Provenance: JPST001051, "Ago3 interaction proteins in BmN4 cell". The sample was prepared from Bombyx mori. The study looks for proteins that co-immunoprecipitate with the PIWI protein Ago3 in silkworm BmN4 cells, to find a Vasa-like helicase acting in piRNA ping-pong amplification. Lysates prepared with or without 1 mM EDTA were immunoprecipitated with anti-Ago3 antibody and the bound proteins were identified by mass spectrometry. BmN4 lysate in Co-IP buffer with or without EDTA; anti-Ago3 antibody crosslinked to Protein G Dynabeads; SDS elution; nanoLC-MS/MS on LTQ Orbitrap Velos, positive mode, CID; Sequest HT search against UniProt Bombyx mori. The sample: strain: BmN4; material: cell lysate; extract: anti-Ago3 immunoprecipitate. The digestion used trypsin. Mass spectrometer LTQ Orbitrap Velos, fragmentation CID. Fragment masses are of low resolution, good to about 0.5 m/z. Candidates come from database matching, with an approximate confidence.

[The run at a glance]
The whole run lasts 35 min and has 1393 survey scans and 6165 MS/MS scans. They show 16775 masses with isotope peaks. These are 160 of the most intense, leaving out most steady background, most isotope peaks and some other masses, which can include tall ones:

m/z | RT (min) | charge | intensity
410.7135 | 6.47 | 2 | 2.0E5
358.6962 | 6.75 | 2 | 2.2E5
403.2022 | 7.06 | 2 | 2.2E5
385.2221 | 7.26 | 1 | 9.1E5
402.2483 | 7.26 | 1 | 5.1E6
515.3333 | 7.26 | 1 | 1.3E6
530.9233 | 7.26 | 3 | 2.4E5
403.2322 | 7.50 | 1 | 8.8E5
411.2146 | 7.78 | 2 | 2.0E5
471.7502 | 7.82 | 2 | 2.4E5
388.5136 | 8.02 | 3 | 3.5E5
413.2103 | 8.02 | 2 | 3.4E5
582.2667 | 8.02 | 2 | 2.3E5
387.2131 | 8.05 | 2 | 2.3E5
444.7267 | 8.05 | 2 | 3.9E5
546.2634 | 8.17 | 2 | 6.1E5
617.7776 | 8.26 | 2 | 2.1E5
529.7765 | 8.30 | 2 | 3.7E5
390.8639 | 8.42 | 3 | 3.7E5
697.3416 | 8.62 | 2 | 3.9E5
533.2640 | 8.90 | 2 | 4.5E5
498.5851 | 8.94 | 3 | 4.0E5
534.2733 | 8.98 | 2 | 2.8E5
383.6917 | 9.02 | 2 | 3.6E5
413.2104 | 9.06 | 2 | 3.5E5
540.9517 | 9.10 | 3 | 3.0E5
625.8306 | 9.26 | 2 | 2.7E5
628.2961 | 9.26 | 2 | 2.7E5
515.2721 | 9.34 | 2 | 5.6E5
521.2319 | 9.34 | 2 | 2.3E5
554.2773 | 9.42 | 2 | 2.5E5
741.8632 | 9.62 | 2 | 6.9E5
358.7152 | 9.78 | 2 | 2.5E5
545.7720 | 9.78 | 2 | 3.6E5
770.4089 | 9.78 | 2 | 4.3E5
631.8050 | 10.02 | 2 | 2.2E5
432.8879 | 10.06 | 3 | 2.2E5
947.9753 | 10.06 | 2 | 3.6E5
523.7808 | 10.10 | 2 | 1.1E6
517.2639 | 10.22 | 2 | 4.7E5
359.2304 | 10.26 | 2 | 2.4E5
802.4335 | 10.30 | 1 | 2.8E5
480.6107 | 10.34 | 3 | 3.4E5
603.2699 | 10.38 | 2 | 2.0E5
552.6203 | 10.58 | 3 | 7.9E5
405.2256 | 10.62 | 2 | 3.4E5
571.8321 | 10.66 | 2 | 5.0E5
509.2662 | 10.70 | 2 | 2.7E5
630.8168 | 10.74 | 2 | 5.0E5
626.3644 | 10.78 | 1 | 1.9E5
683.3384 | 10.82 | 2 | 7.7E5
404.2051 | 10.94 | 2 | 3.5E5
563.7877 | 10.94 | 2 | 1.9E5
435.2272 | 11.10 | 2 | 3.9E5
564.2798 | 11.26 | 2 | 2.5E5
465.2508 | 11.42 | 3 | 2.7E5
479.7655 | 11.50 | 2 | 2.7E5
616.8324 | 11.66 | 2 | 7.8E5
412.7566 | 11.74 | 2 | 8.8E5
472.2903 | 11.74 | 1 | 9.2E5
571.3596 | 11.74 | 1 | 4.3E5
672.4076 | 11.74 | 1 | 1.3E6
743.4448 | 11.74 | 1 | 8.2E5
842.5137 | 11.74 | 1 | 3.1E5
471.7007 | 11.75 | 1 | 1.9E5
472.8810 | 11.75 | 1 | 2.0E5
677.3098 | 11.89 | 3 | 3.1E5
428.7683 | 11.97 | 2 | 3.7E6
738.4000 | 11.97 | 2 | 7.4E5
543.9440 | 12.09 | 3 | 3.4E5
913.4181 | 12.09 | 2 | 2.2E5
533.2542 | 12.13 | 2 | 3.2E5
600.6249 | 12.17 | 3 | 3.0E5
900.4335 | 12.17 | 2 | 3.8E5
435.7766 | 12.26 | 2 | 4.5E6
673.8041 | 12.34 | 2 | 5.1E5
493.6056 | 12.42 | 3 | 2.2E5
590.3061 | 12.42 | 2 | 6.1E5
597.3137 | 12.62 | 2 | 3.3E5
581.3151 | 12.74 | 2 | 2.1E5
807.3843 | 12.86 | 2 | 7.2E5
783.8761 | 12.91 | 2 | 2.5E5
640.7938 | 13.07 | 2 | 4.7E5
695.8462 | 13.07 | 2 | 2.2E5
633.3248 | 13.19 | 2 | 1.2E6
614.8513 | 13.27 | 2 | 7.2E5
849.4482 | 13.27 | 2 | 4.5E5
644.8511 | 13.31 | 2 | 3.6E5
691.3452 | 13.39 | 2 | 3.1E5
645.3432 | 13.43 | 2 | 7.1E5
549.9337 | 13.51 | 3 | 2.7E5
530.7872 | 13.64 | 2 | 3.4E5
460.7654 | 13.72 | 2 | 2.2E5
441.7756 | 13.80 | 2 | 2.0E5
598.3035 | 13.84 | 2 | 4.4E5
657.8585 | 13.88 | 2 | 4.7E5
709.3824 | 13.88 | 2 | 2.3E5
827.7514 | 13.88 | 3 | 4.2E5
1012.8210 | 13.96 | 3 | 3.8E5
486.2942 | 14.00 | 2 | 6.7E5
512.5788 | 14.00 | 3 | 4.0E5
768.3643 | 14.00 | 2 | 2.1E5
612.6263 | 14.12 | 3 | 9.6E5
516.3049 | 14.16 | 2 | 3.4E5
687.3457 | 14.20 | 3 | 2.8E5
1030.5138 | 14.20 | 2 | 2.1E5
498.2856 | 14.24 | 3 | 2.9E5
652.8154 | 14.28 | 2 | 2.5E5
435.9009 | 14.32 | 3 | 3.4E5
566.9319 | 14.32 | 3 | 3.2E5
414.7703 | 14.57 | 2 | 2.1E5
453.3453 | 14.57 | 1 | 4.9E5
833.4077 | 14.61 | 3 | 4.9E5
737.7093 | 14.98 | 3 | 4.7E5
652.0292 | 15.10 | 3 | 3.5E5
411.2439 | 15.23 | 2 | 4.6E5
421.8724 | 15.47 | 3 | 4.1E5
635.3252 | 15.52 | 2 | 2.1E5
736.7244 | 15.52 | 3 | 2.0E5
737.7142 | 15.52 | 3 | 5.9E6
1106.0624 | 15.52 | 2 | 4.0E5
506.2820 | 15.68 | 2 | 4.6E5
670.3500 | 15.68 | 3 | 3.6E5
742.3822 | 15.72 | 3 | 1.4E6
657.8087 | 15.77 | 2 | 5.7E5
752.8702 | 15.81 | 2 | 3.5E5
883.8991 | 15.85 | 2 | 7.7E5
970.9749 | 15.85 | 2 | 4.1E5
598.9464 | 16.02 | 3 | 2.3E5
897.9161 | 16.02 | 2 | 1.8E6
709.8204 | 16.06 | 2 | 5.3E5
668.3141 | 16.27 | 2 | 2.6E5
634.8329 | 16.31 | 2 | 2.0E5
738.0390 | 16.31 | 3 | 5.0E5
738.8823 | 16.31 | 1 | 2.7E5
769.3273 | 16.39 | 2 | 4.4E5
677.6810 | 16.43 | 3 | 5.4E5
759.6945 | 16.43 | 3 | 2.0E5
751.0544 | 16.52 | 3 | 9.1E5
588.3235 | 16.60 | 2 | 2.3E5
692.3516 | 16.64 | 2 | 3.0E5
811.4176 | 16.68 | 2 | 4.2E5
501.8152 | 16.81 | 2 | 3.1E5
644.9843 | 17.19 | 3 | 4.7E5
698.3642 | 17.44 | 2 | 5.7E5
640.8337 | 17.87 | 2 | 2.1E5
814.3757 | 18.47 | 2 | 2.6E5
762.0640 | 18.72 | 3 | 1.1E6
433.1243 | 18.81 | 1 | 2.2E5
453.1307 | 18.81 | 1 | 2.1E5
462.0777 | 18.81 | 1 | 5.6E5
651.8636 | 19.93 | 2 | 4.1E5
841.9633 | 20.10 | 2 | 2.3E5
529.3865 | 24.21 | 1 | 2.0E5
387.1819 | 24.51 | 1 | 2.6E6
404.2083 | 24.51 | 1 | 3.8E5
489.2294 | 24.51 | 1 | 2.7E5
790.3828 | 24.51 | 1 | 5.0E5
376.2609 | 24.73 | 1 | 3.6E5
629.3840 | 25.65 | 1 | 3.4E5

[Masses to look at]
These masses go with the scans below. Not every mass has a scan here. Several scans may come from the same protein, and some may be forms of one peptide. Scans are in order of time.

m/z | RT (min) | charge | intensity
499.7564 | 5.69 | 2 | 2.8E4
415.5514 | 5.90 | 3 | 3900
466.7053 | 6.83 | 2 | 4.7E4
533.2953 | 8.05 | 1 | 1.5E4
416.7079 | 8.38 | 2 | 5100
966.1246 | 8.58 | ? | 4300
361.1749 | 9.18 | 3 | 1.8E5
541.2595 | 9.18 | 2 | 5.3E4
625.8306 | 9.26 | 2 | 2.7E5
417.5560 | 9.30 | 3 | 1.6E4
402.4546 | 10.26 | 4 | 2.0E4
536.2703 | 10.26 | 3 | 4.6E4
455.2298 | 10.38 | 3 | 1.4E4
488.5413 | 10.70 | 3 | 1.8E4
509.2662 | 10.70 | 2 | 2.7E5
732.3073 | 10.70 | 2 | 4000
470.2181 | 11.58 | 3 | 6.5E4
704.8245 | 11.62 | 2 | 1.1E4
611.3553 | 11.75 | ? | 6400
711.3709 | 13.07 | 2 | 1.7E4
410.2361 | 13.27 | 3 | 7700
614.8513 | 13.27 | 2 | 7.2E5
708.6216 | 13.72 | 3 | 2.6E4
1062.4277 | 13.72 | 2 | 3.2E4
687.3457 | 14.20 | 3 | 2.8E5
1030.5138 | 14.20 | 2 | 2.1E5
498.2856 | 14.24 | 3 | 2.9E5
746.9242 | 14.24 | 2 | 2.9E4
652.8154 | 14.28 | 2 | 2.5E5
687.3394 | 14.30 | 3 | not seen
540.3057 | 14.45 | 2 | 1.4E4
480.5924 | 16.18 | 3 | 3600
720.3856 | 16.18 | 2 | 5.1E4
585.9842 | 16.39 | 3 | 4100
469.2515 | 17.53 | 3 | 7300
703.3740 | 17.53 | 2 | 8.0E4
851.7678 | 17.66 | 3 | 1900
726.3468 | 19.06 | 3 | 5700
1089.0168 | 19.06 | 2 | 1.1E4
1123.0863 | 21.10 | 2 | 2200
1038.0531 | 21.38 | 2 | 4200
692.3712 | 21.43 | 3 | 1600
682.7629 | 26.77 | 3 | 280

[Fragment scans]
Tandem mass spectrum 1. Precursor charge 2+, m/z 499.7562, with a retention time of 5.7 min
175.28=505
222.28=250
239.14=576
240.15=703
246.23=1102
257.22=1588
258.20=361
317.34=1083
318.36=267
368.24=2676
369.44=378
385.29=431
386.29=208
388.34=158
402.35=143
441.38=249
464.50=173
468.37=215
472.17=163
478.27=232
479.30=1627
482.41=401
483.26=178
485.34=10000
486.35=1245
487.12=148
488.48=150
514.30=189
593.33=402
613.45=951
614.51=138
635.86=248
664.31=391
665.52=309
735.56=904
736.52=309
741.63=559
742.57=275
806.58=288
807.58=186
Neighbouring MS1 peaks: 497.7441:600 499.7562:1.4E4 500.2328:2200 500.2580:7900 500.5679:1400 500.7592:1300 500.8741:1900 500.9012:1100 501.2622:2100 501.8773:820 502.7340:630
Match: EQQQPAAAR - very high, 99%
Fragment annotation: 175.28 y1 | 246.23 y2 | 317.34 y3 | 485.34 y5 | 613.45 y6 | 741.63 y7 | 258.20 b2 | 386.29 b3 | 514.30 b4 | 468.37 y5-NH3 | 240.15 b2-H2O | 368.24 b3-H2O | 593.33 b5-H2O | 664.31 b6-H2O | 735.56 b7-H2O | 806.58 b8-H2O | 369.44 b3-H2O 13C | 486.35 y5 13C | 614.51 y6 13C | 742.57 y7 13C

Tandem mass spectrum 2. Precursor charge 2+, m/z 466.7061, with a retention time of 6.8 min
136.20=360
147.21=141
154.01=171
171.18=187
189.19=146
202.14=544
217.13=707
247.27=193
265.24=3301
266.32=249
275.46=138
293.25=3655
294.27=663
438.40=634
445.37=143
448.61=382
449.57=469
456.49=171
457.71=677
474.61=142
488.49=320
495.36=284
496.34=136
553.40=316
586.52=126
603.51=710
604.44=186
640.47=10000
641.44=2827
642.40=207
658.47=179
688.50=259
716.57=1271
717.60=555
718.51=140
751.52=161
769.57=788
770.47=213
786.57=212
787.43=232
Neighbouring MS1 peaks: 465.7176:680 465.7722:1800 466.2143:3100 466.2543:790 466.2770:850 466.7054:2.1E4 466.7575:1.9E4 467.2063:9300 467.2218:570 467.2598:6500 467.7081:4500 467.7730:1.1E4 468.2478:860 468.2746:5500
Match: YESDYQK - very high, 99%
Fragment annotation: 438.40 y3 | 553.40 y4 | 640.47 y5 | 293.25 b2 | 495.36 b4 | 786.57 b6 | 265.24 a2 | 641.44 y5 13C

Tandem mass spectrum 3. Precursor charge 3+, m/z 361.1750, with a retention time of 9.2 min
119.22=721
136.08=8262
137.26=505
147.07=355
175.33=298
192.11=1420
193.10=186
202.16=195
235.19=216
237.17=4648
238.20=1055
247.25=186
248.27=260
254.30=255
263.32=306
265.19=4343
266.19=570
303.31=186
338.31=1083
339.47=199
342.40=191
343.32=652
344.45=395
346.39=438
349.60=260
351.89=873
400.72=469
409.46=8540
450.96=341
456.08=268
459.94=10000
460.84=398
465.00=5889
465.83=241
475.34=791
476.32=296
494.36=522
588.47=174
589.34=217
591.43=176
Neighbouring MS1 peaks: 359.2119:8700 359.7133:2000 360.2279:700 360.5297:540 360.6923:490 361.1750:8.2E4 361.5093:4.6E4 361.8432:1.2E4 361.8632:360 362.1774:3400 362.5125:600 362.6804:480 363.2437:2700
Match: YTDNLHYR - very high, 99%
Fragment annotation: 175.33 y1 | 338.31 y2 | 475.34 y3 | 588.47 y4 | 351.89 y5 2+ | 409.46 y6 2+ | 459.94 y7 2+ | 265.19 b2 | 494.36 b4 | 589.34 b5-H2O | 237.17 a2 | 136.08 immonium Y

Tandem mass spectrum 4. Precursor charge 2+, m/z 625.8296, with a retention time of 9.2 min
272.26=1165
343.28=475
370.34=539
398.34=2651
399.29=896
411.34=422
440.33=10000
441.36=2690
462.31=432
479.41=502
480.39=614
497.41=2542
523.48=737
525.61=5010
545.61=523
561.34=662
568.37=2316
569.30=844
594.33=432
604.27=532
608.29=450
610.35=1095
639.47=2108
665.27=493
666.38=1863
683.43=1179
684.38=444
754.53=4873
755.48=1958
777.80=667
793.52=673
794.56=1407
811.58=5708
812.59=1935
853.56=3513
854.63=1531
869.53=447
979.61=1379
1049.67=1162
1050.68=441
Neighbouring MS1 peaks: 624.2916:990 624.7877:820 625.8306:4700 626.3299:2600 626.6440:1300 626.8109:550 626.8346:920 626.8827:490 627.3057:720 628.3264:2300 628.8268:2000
Match: SNPVVDAQPAPR - very high, 99%
Fragment annotation: 272.26 y2 | 343.28 y3 | 440.33 y4 | 568.37 y5 | 639.47 y6 | 754.53 y7 | 853.56 y8 | 1049.67 y10 | 525.61 y10 2+ | 398.34 b4 | 497.41 b5 | 683.43 b7 | 811.58 b8 | 979.61 b10 | 479.41 b5-H2O | 480.39 b5-NH3 | 594.33 b6-H2O | 666.38 b7-NH3 | 793.52 b8-H2O | 794.56 b8-NH3 | 370.34 a4 | 399.29 b4 13C | 441.36 y4 13C | 569.30 y5 13C | 684.38 b7 13C | 755.48 y7 13C | 812.59 b8 13C | 854.63 y8 13C | 1050.68 y10 13C

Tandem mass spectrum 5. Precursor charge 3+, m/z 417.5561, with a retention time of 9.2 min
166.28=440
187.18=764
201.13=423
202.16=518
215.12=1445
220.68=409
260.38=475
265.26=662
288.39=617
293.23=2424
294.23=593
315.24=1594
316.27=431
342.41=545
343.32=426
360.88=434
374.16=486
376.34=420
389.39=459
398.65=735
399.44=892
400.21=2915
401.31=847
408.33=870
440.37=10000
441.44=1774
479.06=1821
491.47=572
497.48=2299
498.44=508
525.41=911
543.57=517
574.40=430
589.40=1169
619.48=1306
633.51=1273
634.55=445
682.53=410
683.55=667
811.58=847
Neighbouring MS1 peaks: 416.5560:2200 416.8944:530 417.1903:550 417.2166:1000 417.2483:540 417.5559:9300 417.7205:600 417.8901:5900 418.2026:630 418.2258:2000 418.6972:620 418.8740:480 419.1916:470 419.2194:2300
Same neutral mass as scan 4, at another charge and at about the same time. Recurring here: scan 4's b5, b7, b8, y4 and y10 2+.
Match: SNPVVDAQPAPR - very high, 99%
Fragment annotation: 440.37 y4 | 525.41 y10 2+ | 202.16 b2 | 497.48 b5 | 683.55 b7 | 342.41 b7 2+ | 811.58 b8 | 441.44 y4 13C | 498.44 b5 13C

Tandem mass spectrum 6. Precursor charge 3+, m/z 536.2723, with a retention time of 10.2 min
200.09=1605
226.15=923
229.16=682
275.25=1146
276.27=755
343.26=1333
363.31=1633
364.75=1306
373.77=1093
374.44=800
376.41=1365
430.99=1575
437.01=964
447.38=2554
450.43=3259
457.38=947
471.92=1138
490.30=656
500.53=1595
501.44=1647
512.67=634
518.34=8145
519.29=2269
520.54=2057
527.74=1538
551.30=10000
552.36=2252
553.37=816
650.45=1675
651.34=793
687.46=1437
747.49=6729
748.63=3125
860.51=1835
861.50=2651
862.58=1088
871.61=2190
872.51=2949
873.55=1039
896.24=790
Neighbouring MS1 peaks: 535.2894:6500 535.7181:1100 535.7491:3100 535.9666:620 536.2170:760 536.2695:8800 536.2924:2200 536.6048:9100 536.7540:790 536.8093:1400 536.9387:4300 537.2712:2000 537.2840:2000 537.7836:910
Match: DKHHPMNPVTFQR - very high, 99%
Fragment annotation: 450.43 y3 | 551.30 y4 | 650.45 y5 | 747.49 y6 | 374.44 y6 2+ | 861.50 y7 | 518.34 b4 | 373.77 b6 2+ | 860.51 b7 | 430.99 b7 2+ | 226.15 b2-H2O | 363.31 b3-H2O | 364.75 b6-H2O 2+ | 490.30 a4 | 519.29 b4 13C | 552.36 y4 13C | 651.34 y5 13C | 748.63 y6 13C | 862.58 y7 13C

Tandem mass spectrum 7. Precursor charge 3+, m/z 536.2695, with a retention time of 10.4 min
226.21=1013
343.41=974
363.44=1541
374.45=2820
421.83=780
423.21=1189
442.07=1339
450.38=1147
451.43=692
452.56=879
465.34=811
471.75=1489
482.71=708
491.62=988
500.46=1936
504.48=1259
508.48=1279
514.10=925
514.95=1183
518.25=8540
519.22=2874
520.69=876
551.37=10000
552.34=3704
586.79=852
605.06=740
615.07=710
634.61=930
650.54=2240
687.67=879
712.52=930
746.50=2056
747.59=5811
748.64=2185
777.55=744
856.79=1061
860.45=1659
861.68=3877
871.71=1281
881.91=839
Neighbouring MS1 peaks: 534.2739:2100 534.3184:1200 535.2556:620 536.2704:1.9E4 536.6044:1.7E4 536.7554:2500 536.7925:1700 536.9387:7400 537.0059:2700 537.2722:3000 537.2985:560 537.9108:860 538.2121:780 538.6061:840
The same precursor as scan 6 and at about the same time. Shared peaks include scan 6's b4, b7, y3, y4, y5, y6 and y7.
Match: DKHHPMNPVTFQR - very high, 99%
Fragment annotation: 450.38 y3 | 551.37 y4 | 650.54 y5 | 747.59 y6 | 861.68 y7 | 518.25 b4 | 860.45 b7 | 605.06 y10-H2O 2+ | 500.46 b4-H2O | 421.83 b7-H2O 2+ | 746.50 b6 or y12 2+ | 519.22 b4 13C | 552.34 y4 13C | 748.64 y6 13C

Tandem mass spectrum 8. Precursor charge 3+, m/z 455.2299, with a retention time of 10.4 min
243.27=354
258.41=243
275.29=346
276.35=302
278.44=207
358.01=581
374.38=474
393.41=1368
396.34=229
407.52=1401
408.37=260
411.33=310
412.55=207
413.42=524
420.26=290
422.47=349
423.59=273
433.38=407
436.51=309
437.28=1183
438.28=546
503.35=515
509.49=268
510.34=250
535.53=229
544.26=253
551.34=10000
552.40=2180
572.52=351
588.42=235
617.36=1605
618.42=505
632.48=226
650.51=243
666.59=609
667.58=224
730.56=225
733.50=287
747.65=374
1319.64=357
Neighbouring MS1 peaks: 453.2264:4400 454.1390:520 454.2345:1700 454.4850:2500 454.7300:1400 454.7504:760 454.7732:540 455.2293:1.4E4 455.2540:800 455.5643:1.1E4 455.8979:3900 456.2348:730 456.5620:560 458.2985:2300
Against scan 7, the neutral mass is about 243.12 Da lighter. Shared peaks include that scan's y4, y5 and y6. Shifted by that mass: that scan's b4 to 275.29 (b2 here), b7 to 617.36 (b5 here).
Match: HHPMNPVTFQR - very high, 99%
Fragment annotation: 551.34 y4 | 650.51 y5 | 747.65 y6 | 374.38 y6 2+ | 275.29 b2 | 503.35 b4 | 617.36 b5 | 358.01 b6 2+ | 407.52 b7 2+ | 433.38 y3-NH3 | 632.48 y5-H2O | 422.47 y7-H2O 2+ | 552.40 y4 13C | 618.42 b5 13C

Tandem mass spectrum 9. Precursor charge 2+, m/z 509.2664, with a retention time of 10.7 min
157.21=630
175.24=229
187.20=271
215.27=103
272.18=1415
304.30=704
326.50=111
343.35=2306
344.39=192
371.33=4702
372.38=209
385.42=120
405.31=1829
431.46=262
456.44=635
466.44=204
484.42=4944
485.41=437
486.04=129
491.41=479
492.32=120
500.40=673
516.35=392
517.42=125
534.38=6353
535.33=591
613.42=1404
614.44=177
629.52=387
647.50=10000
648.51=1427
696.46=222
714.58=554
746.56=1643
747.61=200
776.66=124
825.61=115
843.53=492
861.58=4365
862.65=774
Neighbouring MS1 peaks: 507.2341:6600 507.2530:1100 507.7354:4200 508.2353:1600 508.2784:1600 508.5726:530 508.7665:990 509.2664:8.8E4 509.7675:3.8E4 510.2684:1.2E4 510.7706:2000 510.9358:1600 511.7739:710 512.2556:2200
Match: GVDVIETER - very high, 99%
Fragment annotation: 175.24 y1 | 304.30 y2 | 405.31 y3 | 534.38 y4 | 647.50 y5 | 746.56 y6 | 861.58 y7 | 431.46 y7 2+ | 272.18 b3 | 371.33 b4 | 484.42 b5 | 613.42 b6 | 714.58 b7 | 516.35 y4-H2O | 629.52 y5-H2O | 466.44 b5-H2O | 696.46 b7-H2O | 343.35 a4 | 456.44 a5 | 500.40 parent-H2O 2+ | 372.38 b4 13C | 485.41 b5 13C | 535.33 y4 13C | 614.44 b6 13C | 648.51 y5 13C | 747.61 y6 13C | 862.65 y7 13C

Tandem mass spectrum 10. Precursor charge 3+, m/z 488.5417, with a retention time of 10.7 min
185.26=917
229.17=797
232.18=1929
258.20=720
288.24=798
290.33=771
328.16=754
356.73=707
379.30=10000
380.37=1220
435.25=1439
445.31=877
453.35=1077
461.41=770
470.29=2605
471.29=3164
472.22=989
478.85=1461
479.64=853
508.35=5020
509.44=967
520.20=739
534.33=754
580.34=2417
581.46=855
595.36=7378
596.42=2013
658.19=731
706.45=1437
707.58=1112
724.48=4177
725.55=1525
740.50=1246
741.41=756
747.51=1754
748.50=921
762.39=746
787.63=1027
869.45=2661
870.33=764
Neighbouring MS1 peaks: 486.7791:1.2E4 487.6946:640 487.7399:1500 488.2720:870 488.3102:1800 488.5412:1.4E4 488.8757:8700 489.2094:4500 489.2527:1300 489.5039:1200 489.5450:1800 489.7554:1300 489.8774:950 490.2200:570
Match: MREYC[Carbamidomethyl]ESEFGR - very high, 99%
Fragment annotation: 232.18 y2 | 379.30 y3 | 508.35 y4 | 595.36 y5 | 724.48 y6 | 445.31 y10 3+ | 288.24 b2 | 580.34 b4 | 740.50 b5 | 869.45 b6 | 435.25 b6 2+ | 478.85 b7 2+ | 706.45 y6-H2O | 534.33 b8-H2O 2+ | 380.37 y3 13C | 509.44 y4 13C | 581.46 b4 13C | 596.42 y5 13C | 725.55 y6 13C | 741.41 b5 13C | 870.33 b6 13C

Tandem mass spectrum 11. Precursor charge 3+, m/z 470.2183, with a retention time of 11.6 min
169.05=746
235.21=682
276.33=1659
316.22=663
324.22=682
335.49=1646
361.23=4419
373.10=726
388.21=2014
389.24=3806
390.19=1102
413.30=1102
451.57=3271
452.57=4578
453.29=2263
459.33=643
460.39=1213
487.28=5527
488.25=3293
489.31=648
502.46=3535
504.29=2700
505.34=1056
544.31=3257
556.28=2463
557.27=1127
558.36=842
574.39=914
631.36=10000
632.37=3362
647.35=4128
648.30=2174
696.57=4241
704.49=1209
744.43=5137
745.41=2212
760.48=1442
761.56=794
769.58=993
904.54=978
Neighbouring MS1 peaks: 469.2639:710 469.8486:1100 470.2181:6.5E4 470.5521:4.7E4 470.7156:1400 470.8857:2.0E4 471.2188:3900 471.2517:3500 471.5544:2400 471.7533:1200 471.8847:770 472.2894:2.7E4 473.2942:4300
Match: QGGYVC[Carbamidomethyl]LSMHEK - very high, 99%
Fragment annotation: 276.33 y2 | 413.30 y3 | 544.31 y4 | 631.36 y5 | 316.22 y5 2+ | 744.43 y6 | 373.10 y6 2+ | 904.54 y7 | 452.57 y7 2+ | 502.46 y8 2+ | 335.49 y8 3+ | 169.05 b2-NH3 | 388.21 b4-H2O | 487.28 b5-H2O | 324.22 b6-H2O 2+ | 760.48 b7-H2O | 632.37 y5 13C | 745.41 y6 13C | 761.56 b7-H2O 13C

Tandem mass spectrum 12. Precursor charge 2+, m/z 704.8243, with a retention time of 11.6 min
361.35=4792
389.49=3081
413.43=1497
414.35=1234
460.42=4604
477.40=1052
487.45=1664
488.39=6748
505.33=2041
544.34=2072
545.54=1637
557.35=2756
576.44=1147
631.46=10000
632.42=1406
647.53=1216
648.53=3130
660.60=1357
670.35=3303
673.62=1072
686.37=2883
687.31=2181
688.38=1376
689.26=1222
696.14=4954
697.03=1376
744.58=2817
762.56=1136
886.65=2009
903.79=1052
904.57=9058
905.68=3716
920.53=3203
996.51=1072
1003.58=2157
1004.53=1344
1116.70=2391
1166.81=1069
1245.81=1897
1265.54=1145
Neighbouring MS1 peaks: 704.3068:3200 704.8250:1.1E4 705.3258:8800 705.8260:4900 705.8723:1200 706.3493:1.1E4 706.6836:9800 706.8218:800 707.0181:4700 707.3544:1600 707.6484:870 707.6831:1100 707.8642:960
Same neutral mass as scan 11, at another charge and at about the same time. The peaks in common include that scan's y3, y4, y5, y6 and y7.
Match: QGGYVC[Carbamidomethyl]LSMHEK - very high, 99%
Fragment annotation: 413.43 y3 | 544.34 y4 | 631.46 y5 | 744.58 y6 | 904.57 y7 | 1003.58 y8 | 1166.81 y9 | 505.33 b5 | 996.51 b9 | 487.45 b5-H2O | 488.39 b5-NH3 | 1116.70 b10-NH3 | 477.40 a5 | 696.14 parent-H2O 2+ | 632.42 y5 13C | 905.68 y7 13C | 1004.53 y8 13C

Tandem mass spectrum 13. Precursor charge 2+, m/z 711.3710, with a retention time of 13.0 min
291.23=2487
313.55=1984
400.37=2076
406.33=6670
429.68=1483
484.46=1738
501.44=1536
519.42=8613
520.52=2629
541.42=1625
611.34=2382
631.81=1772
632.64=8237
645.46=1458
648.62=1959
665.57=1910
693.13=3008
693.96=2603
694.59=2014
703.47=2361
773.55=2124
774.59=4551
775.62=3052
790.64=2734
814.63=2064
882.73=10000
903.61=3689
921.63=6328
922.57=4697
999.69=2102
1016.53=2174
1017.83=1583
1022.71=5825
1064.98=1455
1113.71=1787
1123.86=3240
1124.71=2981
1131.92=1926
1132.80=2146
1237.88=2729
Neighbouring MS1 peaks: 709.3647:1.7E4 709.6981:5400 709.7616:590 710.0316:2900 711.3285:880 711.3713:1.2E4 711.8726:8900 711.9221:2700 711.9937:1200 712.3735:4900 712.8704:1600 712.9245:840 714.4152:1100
Match: ALNTTM[Oxidation]AALLDGSK - very high, 99%
Fragment annotation: 291.23 y3 | 406.33 y4 | 519.42 y5 | 632.64 y6 | 703.47 y7 | 774.59 y8 | 921.63 y9 | 1022.71 y10 | 1123.86 y11 | 1237.88 y12 | 400.37 b4 | 501.44 b5 | 648.62 b6 | 790.64 b8 | 903.61 b9 | 1016.53 b10 | 1131.92 b11 | 484.46 b5-NH3 | 773.55 b8-NH3 | 999.69 b10-NH3 | 1113.71 b11-H2O | 520.52 y5 13C | 922.57 y9 13C

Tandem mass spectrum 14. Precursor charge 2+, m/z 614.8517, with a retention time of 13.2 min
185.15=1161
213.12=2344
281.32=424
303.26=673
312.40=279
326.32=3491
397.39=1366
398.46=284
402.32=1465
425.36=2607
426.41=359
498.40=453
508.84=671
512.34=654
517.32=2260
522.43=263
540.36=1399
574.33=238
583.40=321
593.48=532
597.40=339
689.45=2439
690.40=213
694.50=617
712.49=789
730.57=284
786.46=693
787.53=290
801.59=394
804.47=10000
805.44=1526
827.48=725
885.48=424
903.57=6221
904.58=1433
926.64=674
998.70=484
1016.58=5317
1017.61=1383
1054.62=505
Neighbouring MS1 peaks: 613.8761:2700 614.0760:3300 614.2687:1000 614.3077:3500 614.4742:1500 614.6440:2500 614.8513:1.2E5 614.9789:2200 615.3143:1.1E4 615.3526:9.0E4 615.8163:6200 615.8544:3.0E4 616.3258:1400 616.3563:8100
Match: VILVDATDVQR - very high, 99%
Fragment annotation: 303.26 y2 | 402.32 y3 | 517.32 y4 | 689.45 y6 | 804.47 y7 | 903.57 y8 | 1016.58 y9 | 508.84 y9 2+ | 213.12 b2 | 326.32 b3 | 425.36 b4 | 540.36 b5 | 712.49 b7 | 827.48 b8 | 926.64 b9 | 1054.62 b10 | 786.46 y7-H2O | 885.48 y8-H2O | 998.70 y9-H2O | 522.43 b5-H2O | 593.48 b6-H2O | 694.50 b7-H2O | 185.15 a2 | 397.39 a4 | 512.34 a5 | 583.40 a6 | 426.41 b4 13C | 690.40 y6 13C | 787.53 y7-H2O 13C | 805.44 y7 13C | 904.58 y8 13C | 1017.61 y9 13C

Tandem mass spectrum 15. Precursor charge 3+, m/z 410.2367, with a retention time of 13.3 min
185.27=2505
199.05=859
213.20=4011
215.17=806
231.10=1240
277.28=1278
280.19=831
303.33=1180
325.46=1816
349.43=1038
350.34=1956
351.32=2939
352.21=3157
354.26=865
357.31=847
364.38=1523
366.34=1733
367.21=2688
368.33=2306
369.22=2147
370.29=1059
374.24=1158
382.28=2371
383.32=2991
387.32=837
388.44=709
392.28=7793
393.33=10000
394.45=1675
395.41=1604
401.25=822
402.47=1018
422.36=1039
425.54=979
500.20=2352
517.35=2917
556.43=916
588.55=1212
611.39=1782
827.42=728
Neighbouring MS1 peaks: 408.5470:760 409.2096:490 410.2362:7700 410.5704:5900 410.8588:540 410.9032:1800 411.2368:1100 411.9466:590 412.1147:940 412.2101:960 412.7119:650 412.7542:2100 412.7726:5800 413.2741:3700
The same neutral mass as scan 14, at another charge and at about the same time. Shared peaks include that scan's b2, b4, b8, y2 and y4.
Match: VILVDATDVQR - very high, 99%
Fragment annotation: 303.33 y2 | 517.35 y4 | 213.20 b2 | 425.54 b4 | 611.39 b6 | 827.42 b8 | 185.27 a2

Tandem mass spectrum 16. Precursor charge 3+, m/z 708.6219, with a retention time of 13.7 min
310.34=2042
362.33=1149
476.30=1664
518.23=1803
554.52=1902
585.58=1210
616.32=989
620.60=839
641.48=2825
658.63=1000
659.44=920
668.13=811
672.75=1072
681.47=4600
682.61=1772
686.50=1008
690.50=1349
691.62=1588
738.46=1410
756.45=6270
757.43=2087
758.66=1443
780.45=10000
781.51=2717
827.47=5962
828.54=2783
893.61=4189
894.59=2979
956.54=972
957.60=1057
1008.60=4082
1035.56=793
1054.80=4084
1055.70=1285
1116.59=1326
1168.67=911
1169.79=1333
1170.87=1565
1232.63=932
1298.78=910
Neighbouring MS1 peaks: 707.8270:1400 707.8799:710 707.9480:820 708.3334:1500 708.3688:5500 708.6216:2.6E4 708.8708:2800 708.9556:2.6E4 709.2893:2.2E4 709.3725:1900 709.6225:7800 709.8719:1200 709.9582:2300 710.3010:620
Match: LC[Carbamidomethyl]EDYVLDC[Carbamidomethyl]EADSDEYK - very high, 99%
Fragment annotation: 310.34 y2 | 554.52 y4 | 641.48 y5 | 756.45 y6 | 827.47 y7 | 956.54 y8 | 1116.59 y9 | 616.32 y10 2+ | 672.75 y11 2+ | 518.23 b4 | 681.47 b5 | 780.45 b6 | 893.61 b7 | 1008.60 b8 | 1168.67 b9 | 738.46 y6-H2O | 682.61 b5 13C | 757.43 y6 13C | 781.51 b6 13C | 828.54 y7 13C | 894.59 b7 13C

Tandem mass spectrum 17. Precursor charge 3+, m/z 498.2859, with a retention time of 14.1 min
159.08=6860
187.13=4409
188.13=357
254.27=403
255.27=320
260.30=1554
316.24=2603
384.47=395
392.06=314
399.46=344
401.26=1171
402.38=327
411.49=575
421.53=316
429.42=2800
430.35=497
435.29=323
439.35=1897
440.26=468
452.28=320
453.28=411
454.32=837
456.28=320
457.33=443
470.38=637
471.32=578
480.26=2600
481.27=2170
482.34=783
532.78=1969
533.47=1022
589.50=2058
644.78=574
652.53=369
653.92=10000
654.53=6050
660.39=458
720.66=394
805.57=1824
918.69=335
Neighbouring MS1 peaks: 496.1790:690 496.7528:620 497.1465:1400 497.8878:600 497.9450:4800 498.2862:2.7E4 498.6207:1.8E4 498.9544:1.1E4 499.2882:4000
Match: SVEIPEVPRPEIK - high, 90%
Fragment annotation: 260.30 y2 | 532.78 y9 2+ | 589.50 y10 2+ | 653.92 y11 2+ | 187.13 b2 | 316.24 b3 | 429.42 b4 | 159.08 a2 | 401.26 a4 | 430.35 b4 13C

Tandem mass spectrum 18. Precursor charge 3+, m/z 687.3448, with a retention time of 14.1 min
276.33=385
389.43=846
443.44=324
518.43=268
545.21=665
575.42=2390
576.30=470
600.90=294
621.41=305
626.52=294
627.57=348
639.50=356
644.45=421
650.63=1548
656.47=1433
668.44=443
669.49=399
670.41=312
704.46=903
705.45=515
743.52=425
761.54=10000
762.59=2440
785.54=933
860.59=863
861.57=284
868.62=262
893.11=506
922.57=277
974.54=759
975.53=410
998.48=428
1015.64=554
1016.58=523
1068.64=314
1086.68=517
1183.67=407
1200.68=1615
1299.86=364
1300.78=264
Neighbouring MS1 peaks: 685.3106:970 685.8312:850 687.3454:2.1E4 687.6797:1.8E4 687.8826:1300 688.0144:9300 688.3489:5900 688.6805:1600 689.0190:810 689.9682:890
Match: VTLENVETEANVGEGEITR - very high, 99%
Fragment annotation: 276.33 y2 | 389.43 y3 | 518.43 y4 | 575.42 y5 | 704.46 y6 | 761.54 y7 | 860.59 y8 | 974.54 y9 | 443.44 b4 | 656.47 b6 | 785.54 b7 | 1015.64 b9 | 1086.68 b10 | 1200.68 b11 | 600.90 b11 2+ | 1299.86 b12 | 650.63 b12 2+ | 893.11 b17 2+ | 639.50 b6-NH3 | 868.62 b8-H2O | 1068.64 b10-H2O | 1183.67 b11-NH3 | 576.30 y5 13C | 705.45 y6 13C | 762.59 y7 13C | 861.57 y8 13C | 975.53 y9 13C | 1300.78 b12 13C

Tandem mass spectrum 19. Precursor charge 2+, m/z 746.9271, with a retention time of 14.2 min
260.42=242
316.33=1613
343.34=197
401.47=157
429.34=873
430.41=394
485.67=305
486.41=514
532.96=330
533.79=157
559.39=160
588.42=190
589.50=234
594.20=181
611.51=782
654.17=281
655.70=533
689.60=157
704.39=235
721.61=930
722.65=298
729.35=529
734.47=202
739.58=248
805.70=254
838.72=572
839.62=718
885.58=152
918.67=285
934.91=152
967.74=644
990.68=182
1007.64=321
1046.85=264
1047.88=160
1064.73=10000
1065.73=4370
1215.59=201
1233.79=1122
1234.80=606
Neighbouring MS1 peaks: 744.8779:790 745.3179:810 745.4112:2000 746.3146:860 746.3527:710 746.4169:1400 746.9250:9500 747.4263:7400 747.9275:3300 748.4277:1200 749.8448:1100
Same neutral mass as scan 17, in a different charge state and at about the same time. Shared peaks include that scan's b3, b4, y2, y9 2+, y10 2+ and y11 2+.
Match: SVEIPEVPRPEIK - very high, 99%
Fragment annotation: 260.42 y2 | 486.41 y4 | 739.58 y6 | 838.72 y7 | 967.74 y8 | 1064.73 y9 | 532.96 y9 2+ | 589.50 y10 2+ | 654.17 y11 2+ | 316.33 b3 | 429.34 b4 | 1007.64 b9 | 1233.79 b11 | 721.61 y6-H2O | 1046.85 y9-H2O | 990.68 b9-NH3 | 1047.88 y9-H2O 13C | 1065.73 y9 13C | 1234.80 b11 13C

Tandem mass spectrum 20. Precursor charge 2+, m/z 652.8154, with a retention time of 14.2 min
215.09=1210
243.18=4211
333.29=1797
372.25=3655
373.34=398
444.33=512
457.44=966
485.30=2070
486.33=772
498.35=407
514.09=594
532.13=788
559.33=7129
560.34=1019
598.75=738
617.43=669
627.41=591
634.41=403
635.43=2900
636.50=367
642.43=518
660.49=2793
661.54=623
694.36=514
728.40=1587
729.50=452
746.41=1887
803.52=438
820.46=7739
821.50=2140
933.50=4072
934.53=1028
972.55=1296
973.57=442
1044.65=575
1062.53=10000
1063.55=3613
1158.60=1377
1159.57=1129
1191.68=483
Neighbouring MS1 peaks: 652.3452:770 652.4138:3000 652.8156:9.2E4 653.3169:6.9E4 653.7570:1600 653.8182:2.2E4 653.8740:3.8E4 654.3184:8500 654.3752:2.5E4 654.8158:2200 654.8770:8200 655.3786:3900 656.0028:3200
Match: IEELC[Carbamidomethyl]TPEWK - very high, 99%
Fragment annotation: 333.29 y2 | 559.33 y4 | 660.49 y5 | 820.46 y6 | 933.50 y7 | 1062.53 y8 | 1191.68 y9 | 243.18 b2 | 372.25 b3 | 485.30 b4 | 746.41 b6 | 972.55 b8 | 1158.60 b9 | 444.33 y3-H2O | 642.43 y5-H2O | 803.52 y6-NH3 | 1044.65 y8-H2O | 627.41 b5-H2O | 728.40 b6-H2O | 215.09 a2 | 457.44 a4 | 617.43 a5 | 373.34 b3 13C | 486.33 b4 13C | 560.34 y4 13C | 661.54 y5 13C | 729.50 b6-H2O 13C | 821.50 y6 13C | 934.53 y7 13C | 973.57 b8 13C | 1063.55 y8 13C | 1159.57 b9 13C

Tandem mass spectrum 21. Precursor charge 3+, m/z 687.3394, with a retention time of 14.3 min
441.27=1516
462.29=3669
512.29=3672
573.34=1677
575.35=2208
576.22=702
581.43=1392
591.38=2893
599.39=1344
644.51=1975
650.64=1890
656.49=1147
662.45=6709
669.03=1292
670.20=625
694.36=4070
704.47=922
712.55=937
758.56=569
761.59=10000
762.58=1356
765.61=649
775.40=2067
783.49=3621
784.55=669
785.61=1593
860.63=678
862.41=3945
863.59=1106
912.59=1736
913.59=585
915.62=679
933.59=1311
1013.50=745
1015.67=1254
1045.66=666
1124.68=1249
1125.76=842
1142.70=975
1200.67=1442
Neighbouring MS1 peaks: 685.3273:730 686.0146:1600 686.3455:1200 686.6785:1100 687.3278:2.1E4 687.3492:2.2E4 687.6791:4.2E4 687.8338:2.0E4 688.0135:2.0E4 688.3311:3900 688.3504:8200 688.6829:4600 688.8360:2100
Same precursor as scan 18 and at about the same time. Recurring here: that scan's b7, b9, b11, b12 2+, y5, y6, y7 and y8.
Match: VTLENVETEANVGEGEITR - high, 85%
Fragment annotation: 575.35 y5 | 704.47 y6 | 761.59 y7 | 860.63 y8 | 1045.66 y10 | 656.49 b6 | 785.61 b7 | 1015.67 b9 | 1200.67 b11 | 650.64 b12 2+ | 576.22 y5 13C | 762.58 y7 13C

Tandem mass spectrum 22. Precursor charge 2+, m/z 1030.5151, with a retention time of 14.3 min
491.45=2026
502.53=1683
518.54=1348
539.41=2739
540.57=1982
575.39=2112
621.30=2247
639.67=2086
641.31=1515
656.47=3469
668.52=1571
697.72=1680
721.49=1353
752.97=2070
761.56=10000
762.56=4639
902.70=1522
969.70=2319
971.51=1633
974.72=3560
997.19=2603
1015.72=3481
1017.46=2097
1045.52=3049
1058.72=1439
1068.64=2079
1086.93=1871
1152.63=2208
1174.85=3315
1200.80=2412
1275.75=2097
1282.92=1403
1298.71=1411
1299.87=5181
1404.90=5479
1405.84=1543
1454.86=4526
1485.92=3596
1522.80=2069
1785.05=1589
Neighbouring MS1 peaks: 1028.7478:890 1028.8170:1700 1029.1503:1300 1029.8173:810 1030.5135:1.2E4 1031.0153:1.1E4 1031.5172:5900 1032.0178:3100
Same neutral mass as scan 18, in a different charge state and at about the same time. Shared peaks include scan 18's b6, b9, b11, b12, y4, y5, y7 and y9.
Match: VTLENVETEANVGEGEITR - very high, 99%
Fragment annotation: 518.54 y4 | 575.39 y5 | 761.56 y7 | 974.72 y9 | 1174.85 y11 | 1275.75 y12 | 1404.90 y13 | 656.47 b6 | 1015.72 b9 | 1200.80 b11 | 1299.87 b12 | 1485.92 b14 | 1785.05 b17 | 539.41 b5-H2O | 639.67 b6-NH3 | 1068.64 b10-H2O | 1058.72 a10 | 762.56 y7 13C | 1405.84 y13 13C

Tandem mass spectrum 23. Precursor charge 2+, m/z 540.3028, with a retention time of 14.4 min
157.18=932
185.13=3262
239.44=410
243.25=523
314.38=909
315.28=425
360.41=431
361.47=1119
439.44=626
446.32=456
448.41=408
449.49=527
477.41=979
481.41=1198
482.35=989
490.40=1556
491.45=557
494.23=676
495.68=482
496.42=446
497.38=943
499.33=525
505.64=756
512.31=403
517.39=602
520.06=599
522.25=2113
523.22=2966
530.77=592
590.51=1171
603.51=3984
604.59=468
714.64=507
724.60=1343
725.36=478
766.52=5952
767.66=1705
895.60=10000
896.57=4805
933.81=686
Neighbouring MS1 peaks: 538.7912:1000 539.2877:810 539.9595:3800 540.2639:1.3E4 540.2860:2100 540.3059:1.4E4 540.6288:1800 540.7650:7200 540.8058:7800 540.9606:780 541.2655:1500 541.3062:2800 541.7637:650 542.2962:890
Match: ALEYIETIK - very high, 99%
Fragment annotation: 361.47 y3 | 490.40 y4 | 603.51 y5 | 766.52 y6 | 895.60 y7 | 448.41 y7 2+ | 185.13 b2 | 314.38 b3 | 477.41 b4 | 590.51 b5 | 933.81 b8 | 243.25 y2-NH3 | 157.18 a2 | 491.45 y4 13C | 604.59 y5 13C | 767.66 y6 13C | 896.57 y7 13C

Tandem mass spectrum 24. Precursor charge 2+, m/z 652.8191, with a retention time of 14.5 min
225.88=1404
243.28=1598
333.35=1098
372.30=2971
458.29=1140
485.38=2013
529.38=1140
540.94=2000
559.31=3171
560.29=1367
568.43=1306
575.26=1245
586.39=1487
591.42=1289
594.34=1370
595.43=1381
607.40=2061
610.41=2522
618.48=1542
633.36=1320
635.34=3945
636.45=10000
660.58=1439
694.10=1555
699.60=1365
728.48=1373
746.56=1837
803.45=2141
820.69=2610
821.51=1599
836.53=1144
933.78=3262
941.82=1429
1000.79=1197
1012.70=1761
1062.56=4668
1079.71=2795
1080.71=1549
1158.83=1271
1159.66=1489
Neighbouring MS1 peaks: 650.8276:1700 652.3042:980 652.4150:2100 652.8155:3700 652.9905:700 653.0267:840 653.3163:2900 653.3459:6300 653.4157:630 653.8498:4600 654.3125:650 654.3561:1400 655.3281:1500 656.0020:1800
The same precursor as scan 20 and at about the same time. Recurring here: scan 20's b6, b9, y2, y4, y5, y6, y7 and y8.
Match: IEELC[Carbamidomethyl]TPEWK - very high, 99%
Fragment annotation: 333.35 y2 | 559.31 y4 | 660.58 y5 | 820.69 y6 | 933.78 y7 | 1062.56 y8 | 243.28 b2 | 372.30 b3 | 485.38 b4 | 746.56 b6 | 1158.83 b9 | 803.45 y6-NH3 | 728.48 b6-H2O | 560.29 y4 13C | 821.51 y6 13C

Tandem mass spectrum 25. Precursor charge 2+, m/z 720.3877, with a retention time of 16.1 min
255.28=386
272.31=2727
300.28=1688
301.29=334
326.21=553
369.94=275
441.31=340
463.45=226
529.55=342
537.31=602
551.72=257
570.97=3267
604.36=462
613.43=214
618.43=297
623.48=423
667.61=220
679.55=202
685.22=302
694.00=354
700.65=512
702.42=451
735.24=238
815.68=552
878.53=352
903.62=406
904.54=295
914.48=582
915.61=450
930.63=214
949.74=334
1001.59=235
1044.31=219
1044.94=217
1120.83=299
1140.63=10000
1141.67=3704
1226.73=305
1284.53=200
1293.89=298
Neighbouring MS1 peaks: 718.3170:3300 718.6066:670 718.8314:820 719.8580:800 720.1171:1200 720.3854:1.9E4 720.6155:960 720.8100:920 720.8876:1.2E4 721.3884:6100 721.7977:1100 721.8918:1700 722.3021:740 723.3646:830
Match: WIPEVDYPPPVK - very high, 98%
Fragment annotation: 537.31 y5 | 700.65 y6 | 815.68 y7 | 914.48 y8 | 1140.63 y10 | 570.97 y10 2+ | 300.28 b2 | 903.62 b7 | 1293.89 b11 | 326.21 y3-NH3 | 272.31 a2 | 904.54 b7 13C | 1141.67 y10 13C

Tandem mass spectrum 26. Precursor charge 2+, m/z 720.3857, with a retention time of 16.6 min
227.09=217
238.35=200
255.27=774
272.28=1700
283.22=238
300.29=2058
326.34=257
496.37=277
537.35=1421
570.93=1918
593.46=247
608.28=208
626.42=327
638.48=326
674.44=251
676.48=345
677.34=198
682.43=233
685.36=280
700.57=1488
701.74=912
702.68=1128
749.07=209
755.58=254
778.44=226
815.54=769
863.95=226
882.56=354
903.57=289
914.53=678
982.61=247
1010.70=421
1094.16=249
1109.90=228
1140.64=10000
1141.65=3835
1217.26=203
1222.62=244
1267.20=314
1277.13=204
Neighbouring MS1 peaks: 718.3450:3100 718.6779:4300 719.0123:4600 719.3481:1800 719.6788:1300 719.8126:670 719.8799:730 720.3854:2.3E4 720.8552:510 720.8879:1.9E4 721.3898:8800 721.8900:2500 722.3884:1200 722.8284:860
The same precursor as scan 25. Recurring here: scan 25's b2, b7, y5, y6, y7, y8, y10 and y10 2+.
Match: WIPEVDYPPPVK - high, 90%
Fragment annotation: 537.35 y5 | 700.57 y6 | 815.54 y7 | 914.53 y8 | 1140.64 y10 | 570.93 y10 2+ | 300.29 b2 | 903.57 b7 | 326.34 y3-NH3 | 682.43 y6-H2O | 982.61 b8-H2O | 272.28 a2 | 1141.65 y10 13C

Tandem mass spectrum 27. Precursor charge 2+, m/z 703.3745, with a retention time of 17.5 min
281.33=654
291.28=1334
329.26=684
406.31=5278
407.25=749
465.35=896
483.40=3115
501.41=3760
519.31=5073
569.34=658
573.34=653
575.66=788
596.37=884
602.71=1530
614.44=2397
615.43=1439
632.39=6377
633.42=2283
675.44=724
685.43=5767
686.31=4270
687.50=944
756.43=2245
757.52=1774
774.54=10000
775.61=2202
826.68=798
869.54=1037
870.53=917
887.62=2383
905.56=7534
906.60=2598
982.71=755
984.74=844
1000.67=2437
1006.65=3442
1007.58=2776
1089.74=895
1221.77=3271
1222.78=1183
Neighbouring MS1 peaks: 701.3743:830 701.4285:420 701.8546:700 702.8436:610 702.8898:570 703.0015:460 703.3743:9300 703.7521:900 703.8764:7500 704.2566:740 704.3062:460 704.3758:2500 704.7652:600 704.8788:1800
Compared with scan 13, the neutral mass is about 15.99 Da lighter. Shared peaks include scan 13's b5, y3, y4, y5 and y8. Shifted by that mass: that scan's b9 to 887.62, b10 to 1000.67, y9 to 905.56, y10 to 1006.65, y12 to 1221.77.
Match: ALNTTMAALLDGSK - very high, 99%
Fragment annotation: 291.28 y3 | 406.31 y4 | 519.31 y5 | 774.54 y8 | 905.56 y9 | 1006.65 y10 | 1221.77 y12 | 501.41 b5 | 887.62 b9 | 1000.67 b10 | 1089.74 y11-H2O | 281.33 b3-H2O | 483.40 b5-H2O | 685.43 b7-H2O | 756.43 b8-H2O | 869.54 b9-H2O | 982.71 b10-H2O | 675.44 a7 | 614.44 b6-H2O or y6-H2O | 632.39 b6 or y6 | 407.25 y4 13C | 775.61 y8 13C | 906.60 y9 13C | 1007.58 y10 13C | 1222.78 y12 13C

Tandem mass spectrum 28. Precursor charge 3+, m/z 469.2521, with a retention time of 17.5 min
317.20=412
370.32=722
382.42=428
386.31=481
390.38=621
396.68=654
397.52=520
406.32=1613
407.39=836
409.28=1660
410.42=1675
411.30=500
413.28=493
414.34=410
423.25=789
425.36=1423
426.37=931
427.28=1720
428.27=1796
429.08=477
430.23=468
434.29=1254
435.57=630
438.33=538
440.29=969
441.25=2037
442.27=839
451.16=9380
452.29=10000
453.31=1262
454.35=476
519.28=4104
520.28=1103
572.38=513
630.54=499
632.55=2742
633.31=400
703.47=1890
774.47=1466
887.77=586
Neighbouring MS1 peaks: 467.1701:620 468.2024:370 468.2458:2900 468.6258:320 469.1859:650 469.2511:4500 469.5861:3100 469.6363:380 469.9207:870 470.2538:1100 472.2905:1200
Relative to scan 13, the neutral mass is about 15.99 Da lighter. The peaks in common include scan 13's y4, y5 and y6.
Match: ALNTTMAALLDGSK - high, 90%
Fragment annotation: 406.32 y4 | 519.28 y5 | 632.55 y6 | 630.54 b13 2+ | 703.47 y7 or b7 | 774.47 b8 or y8 | 520.28 y5 13C

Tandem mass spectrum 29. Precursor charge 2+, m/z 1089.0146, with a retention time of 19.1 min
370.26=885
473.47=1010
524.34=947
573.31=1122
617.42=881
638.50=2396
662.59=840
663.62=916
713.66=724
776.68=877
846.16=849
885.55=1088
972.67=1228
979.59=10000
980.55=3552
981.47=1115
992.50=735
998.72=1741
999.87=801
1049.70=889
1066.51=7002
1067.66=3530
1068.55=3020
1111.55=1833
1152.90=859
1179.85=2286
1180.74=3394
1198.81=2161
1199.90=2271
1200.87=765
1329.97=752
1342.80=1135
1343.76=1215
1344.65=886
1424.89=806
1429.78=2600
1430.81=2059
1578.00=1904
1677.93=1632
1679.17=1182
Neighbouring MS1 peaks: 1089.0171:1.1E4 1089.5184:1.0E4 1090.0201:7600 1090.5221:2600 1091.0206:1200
Match: IITGDTFSYLSPEDGGWYR - very high, 99%
Fragment annotation: 524.34 y3 | 638.50 y5 | 979.59 y8 | 1066.51 y9 | 1179.85 y10 | 1342.80 y11 | 1429.78 y12 | 1677.93 y14 | 998.72 b9 | 1198.81 b11 | 1424.89 b13 | 1180.74 b11-H2O | 980.55 y8 13C | 999.87 b9 13C | 1067.66 y9 13C | 1430.81 y12 13C

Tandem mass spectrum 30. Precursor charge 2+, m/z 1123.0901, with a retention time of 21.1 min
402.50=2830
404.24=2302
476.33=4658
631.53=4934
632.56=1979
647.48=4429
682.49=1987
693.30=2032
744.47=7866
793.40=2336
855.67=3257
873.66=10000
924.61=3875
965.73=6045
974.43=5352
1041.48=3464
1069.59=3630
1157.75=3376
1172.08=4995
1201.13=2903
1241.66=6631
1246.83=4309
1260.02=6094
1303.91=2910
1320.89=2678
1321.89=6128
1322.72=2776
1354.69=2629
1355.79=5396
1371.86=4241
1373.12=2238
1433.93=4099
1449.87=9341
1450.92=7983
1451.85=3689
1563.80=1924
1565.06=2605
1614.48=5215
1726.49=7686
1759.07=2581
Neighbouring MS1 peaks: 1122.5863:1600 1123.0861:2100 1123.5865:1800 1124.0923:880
Match: YLLEYIEYGNIEITQLNR as its M+1 isotope - low, 60% or YLLEYIEYGN[Deamidated]IEITQLNR - very low, 35%
A deamidated peptide is hard to tell from a heavier isotope of the unmodified one.
Fragment annotation for the leading candidate: 402.50 y3 | 631.53 y5 | 744.47 y6 | 873.66 y7 | 1157.75 y10 | 1320.89 y11 | 1449.87 y12 | 1041.48 y17 2+ | 682.49 b5 | 924.61 b7 | 1371.86 b11 | 1303.91 y11-NH3 | 1069.59 b8-H2O | 1354.69 b11-NH3 | 632.56 y5 13C | 1450.92 y12 13C

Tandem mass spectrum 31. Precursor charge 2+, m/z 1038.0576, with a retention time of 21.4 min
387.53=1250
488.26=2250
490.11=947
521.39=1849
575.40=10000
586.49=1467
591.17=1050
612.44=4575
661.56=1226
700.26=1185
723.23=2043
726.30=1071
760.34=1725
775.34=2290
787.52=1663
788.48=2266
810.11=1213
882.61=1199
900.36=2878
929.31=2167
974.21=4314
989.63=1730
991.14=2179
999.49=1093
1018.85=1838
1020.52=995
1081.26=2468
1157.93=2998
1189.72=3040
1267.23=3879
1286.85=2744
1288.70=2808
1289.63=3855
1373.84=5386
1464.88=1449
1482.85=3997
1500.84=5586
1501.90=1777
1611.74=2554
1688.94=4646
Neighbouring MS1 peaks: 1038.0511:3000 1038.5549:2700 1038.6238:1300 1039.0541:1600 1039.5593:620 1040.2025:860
Match: C[Carbamidomethyl]LIDSLSEGDVVLVSVELK - high, 90%
Fragment annotation: 488.26 y4 | 575.40 y5 | 1157.93 y11 | 1286.85 y12 | 1373.84 y13 | 1688.94 y16 | 1189.72 b11 | 1288.70 b12 | 1500.84 b14 | 900.36 b8-H2O | 1482.85 b14-H2O | 787.52 y7 or y15 2+ | 1501.90 b14 13C

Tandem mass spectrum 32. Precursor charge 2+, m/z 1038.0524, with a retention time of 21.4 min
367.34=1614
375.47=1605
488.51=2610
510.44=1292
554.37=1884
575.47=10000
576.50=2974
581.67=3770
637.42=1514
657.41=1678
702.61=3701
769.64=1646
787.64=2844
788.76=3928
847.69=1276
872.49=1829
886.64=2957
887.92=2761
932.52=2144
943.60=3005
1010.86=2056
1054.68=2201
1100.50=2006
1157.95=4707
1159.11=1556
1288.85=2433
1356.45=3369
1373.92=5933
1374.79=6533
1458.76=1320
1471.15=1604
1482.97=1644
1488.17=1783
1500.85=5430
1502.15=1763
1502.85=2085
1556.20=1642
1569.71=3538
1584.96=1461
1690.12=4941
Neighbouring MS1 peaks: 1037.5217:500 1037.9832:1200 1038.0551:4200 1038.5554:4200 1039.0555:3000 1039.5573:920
The same precursor as scan 31 and at about the same time. Recurring here: that scan's b12, b14, y4, y5, y11 and y13.
Match: C[Carbamidomethyl]LIDSLSEGDVVLVSVELK - high, 90%
Fragment annotation: 488.51 y4 | 575.47 y5 | 787.64 y7 | 886.64 y8 | 1157.95 y11 | 1373.92 y13 | 702.61 b6 | 1288.85 b12 | 1500.85 b14 | 657.41 y6-NH3 | 769.64 y7-H2O | 1482.97 b14-H2O | 576.50 y5 13C | 1159.11 y11 13C

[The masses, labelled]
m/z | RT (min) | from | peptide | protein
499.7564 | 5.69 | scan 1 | EQQQPAAAR | Tudor domain-containing protein 1 (A0A8R2HQV4)
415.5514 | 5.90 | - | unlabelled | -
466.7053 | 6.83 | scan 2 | YESDYQK | Tudor domain-containing protein 1 (A0A8R2HQV4)
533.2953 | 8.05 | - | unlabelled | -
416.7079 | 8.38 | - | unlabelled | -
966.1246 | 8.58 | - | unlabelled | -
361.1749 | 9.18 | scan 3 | YTDNLHYR | Tudor domain-containing protein 1 (A0A8R2HQV4)
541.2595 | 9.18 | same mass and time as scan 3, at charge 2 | YTDNLHYR | Tudor domain-containing protein 1 (A0A8R2HQV4)
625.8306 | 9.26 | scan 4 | SNPVVDAQPAPR | Tudor domain-containing protein 1 (A0A8R2HQV4)
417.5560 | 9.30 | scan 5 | SNPVVDAQPAPR | Tudor domain-containing protein 1 (A0A8R2HQV4)
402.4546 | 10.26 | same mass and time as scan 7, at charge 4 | DKHHPMNPVTFQR | Tudor domain-containing protein 1 (A0A8R2HQV4)
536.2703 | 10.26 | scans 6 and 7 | DKHHPMNPVTFQR | Tudor domain-containing protein 1 (A0A8R2HQV4)
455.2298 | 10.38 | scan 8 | HHPMNPVTFQR | Tudor domain-containing protein 1 (A0A8R2HQV4)
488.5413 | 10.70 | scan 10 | MREYC[Carbamidomethyl]ESEFGR | Tudor domain-containing protein 1 (A0A8R2HQV4)
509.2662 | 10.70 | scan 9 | GVDVIETER | Tudor domain-containing protein 1 (A0A8R2HQV4)
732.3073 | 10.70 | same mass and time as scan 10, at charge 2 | MREYC[Carbamidomethyl]ESEFGR | Tudor domain-containing protein 1 (A0A8R2HQV4)
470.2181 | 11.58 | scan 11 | QGGYVC[Carbamidomethyl]LSMHEK | Tudor domain-containing protein 1 (A0A8R2HQV4)
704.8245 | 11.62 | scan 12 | QGGYVC[Carbamidomethyl]LSMHEK | Tudor domain-containing protein 1 (A0A8R2HQV4)
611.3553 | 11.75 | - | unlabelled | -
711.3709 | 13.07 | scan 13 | ALNTTM[Oxidation]AALLDGSK | Tudor domain-containing protein 1 (A0A8R2HQV4)
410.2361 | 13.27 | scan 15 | VILVDATDVQR | Tudor domain-containing protein 1 (A0A8R2HQV4)
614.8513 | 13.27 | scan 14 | VILVDATDVQR | Tudor domain-containing protein 1 (A0A8R2HQV4)
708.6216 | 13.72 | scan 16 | LC[Carbamidomethyl]EDYVLDC[Carbamidomethyl]EADSDEYK | Tudor domain-containing protein 1 (A0A8R2HQV4)
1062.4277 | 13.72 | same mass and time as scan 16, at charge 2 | LC[Carbamidomethyl]EDYVLDC[Carbamidomethyl]EADSDEYK | Tudor domain-containing protein 1 (A0A8R2HQV4)
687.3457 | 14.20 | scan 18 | VTLENVETEANVGEGEITR | Tudor domain-containing protein 1 (A0A8R2HQV4)
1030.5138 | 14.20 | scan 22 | VTLENVETEANVGEGEITR | Tudor domain-containing protein 1 (A0A8R2HQV4)
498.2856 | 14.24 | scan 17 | SVEIPEVPRPEIK | Tudor domain-containing protein 1 (A0A8R2HQV4)
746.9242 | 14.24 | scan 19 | SVEIPEVPRPEIK | Tudor domain-containing protein 1 (A0A8R2HQV4)
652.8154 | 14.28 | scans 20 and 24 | IEELC[Carbamidomethyl]TPEWK | Tudor domain-containing protein 1 (A0A8R2HQV4)
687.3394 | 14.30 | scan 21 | VTLENVETEANVGEGEITR | Tudor domain-containing protein 1 (A0A8R2HQV4)
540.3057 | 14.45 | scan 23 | ALEYIETIK | Tudor domain-containing protein 1 (A0A8R2HQV4)
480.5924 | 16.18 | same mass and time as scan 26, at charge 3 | WIPEVDYPPPVK | Tudor domain-containing protein 1 (A0A8R2HQV4)
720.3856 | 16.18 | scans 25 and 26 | WIPEVDYPPPVK | Tudor domain-containing protein 1 (A0A8R2HQV4)
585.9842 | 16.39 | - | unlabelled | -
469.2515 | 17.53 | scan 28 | ALNTTMAALLDGSK | Tudor domain-containing protein 1 (A0A8R2HQV4)
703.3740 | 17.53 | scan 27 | ALNTTMAALLDGSK | Tudor domain-containing protein 1 (A0A8R2HQV4)
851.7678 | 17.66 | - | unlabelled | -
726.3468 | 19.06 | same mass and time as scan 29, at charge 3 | IITGDTFSYLSPEDGGWYR | Tudor domain-containing protein 1 (A0A8R2HQV4)
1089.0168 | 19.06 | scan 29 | IITGDTFSYLSPEDGGWYR | Tudor domain-containing protein 1 (A0A8R2HQV4)
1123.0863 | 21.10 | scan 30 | YLLEYIEYGNIEITQLNR as its M+1 isotope (uncertain) | Tudor domain-containing protein 1 (A0A8R2HQV4)
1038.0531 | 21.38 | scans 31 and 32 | C[Carbamidomethyl]LIDSLSEGDVVLVSVELK | Tudor domain-containing protein 1 (A0A8R2HQV4)
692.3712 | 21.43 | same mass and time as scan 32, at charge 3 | C[Carbamidomethyl]LIDSLSEGDVVLVSVELK | Tudor domain-containing protein 1 (A0A8R2HQV4)
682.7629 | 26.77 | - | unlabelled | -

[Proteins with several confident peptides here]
- Scans 1, 2, 3, 4, 5, 6, 7, 8, 9, 10, 11, 12, 13, 14, 15, 16, 17, 18, 19, 20, 21, 22, 23, 24, 25, 26, 27, 28, 29, 30, 31 and 32: 20 peptides of Tudor domain-containing protein 1 (A0A8R2HQV4). These scans cover residues 421-433, 438-458, 480-498, 506-560, 563-576, 627-657, 664-676, 681-691, 736-743, 756-773, 806-814, 851-860, 866-874 and 927-937 of its 1069 residues.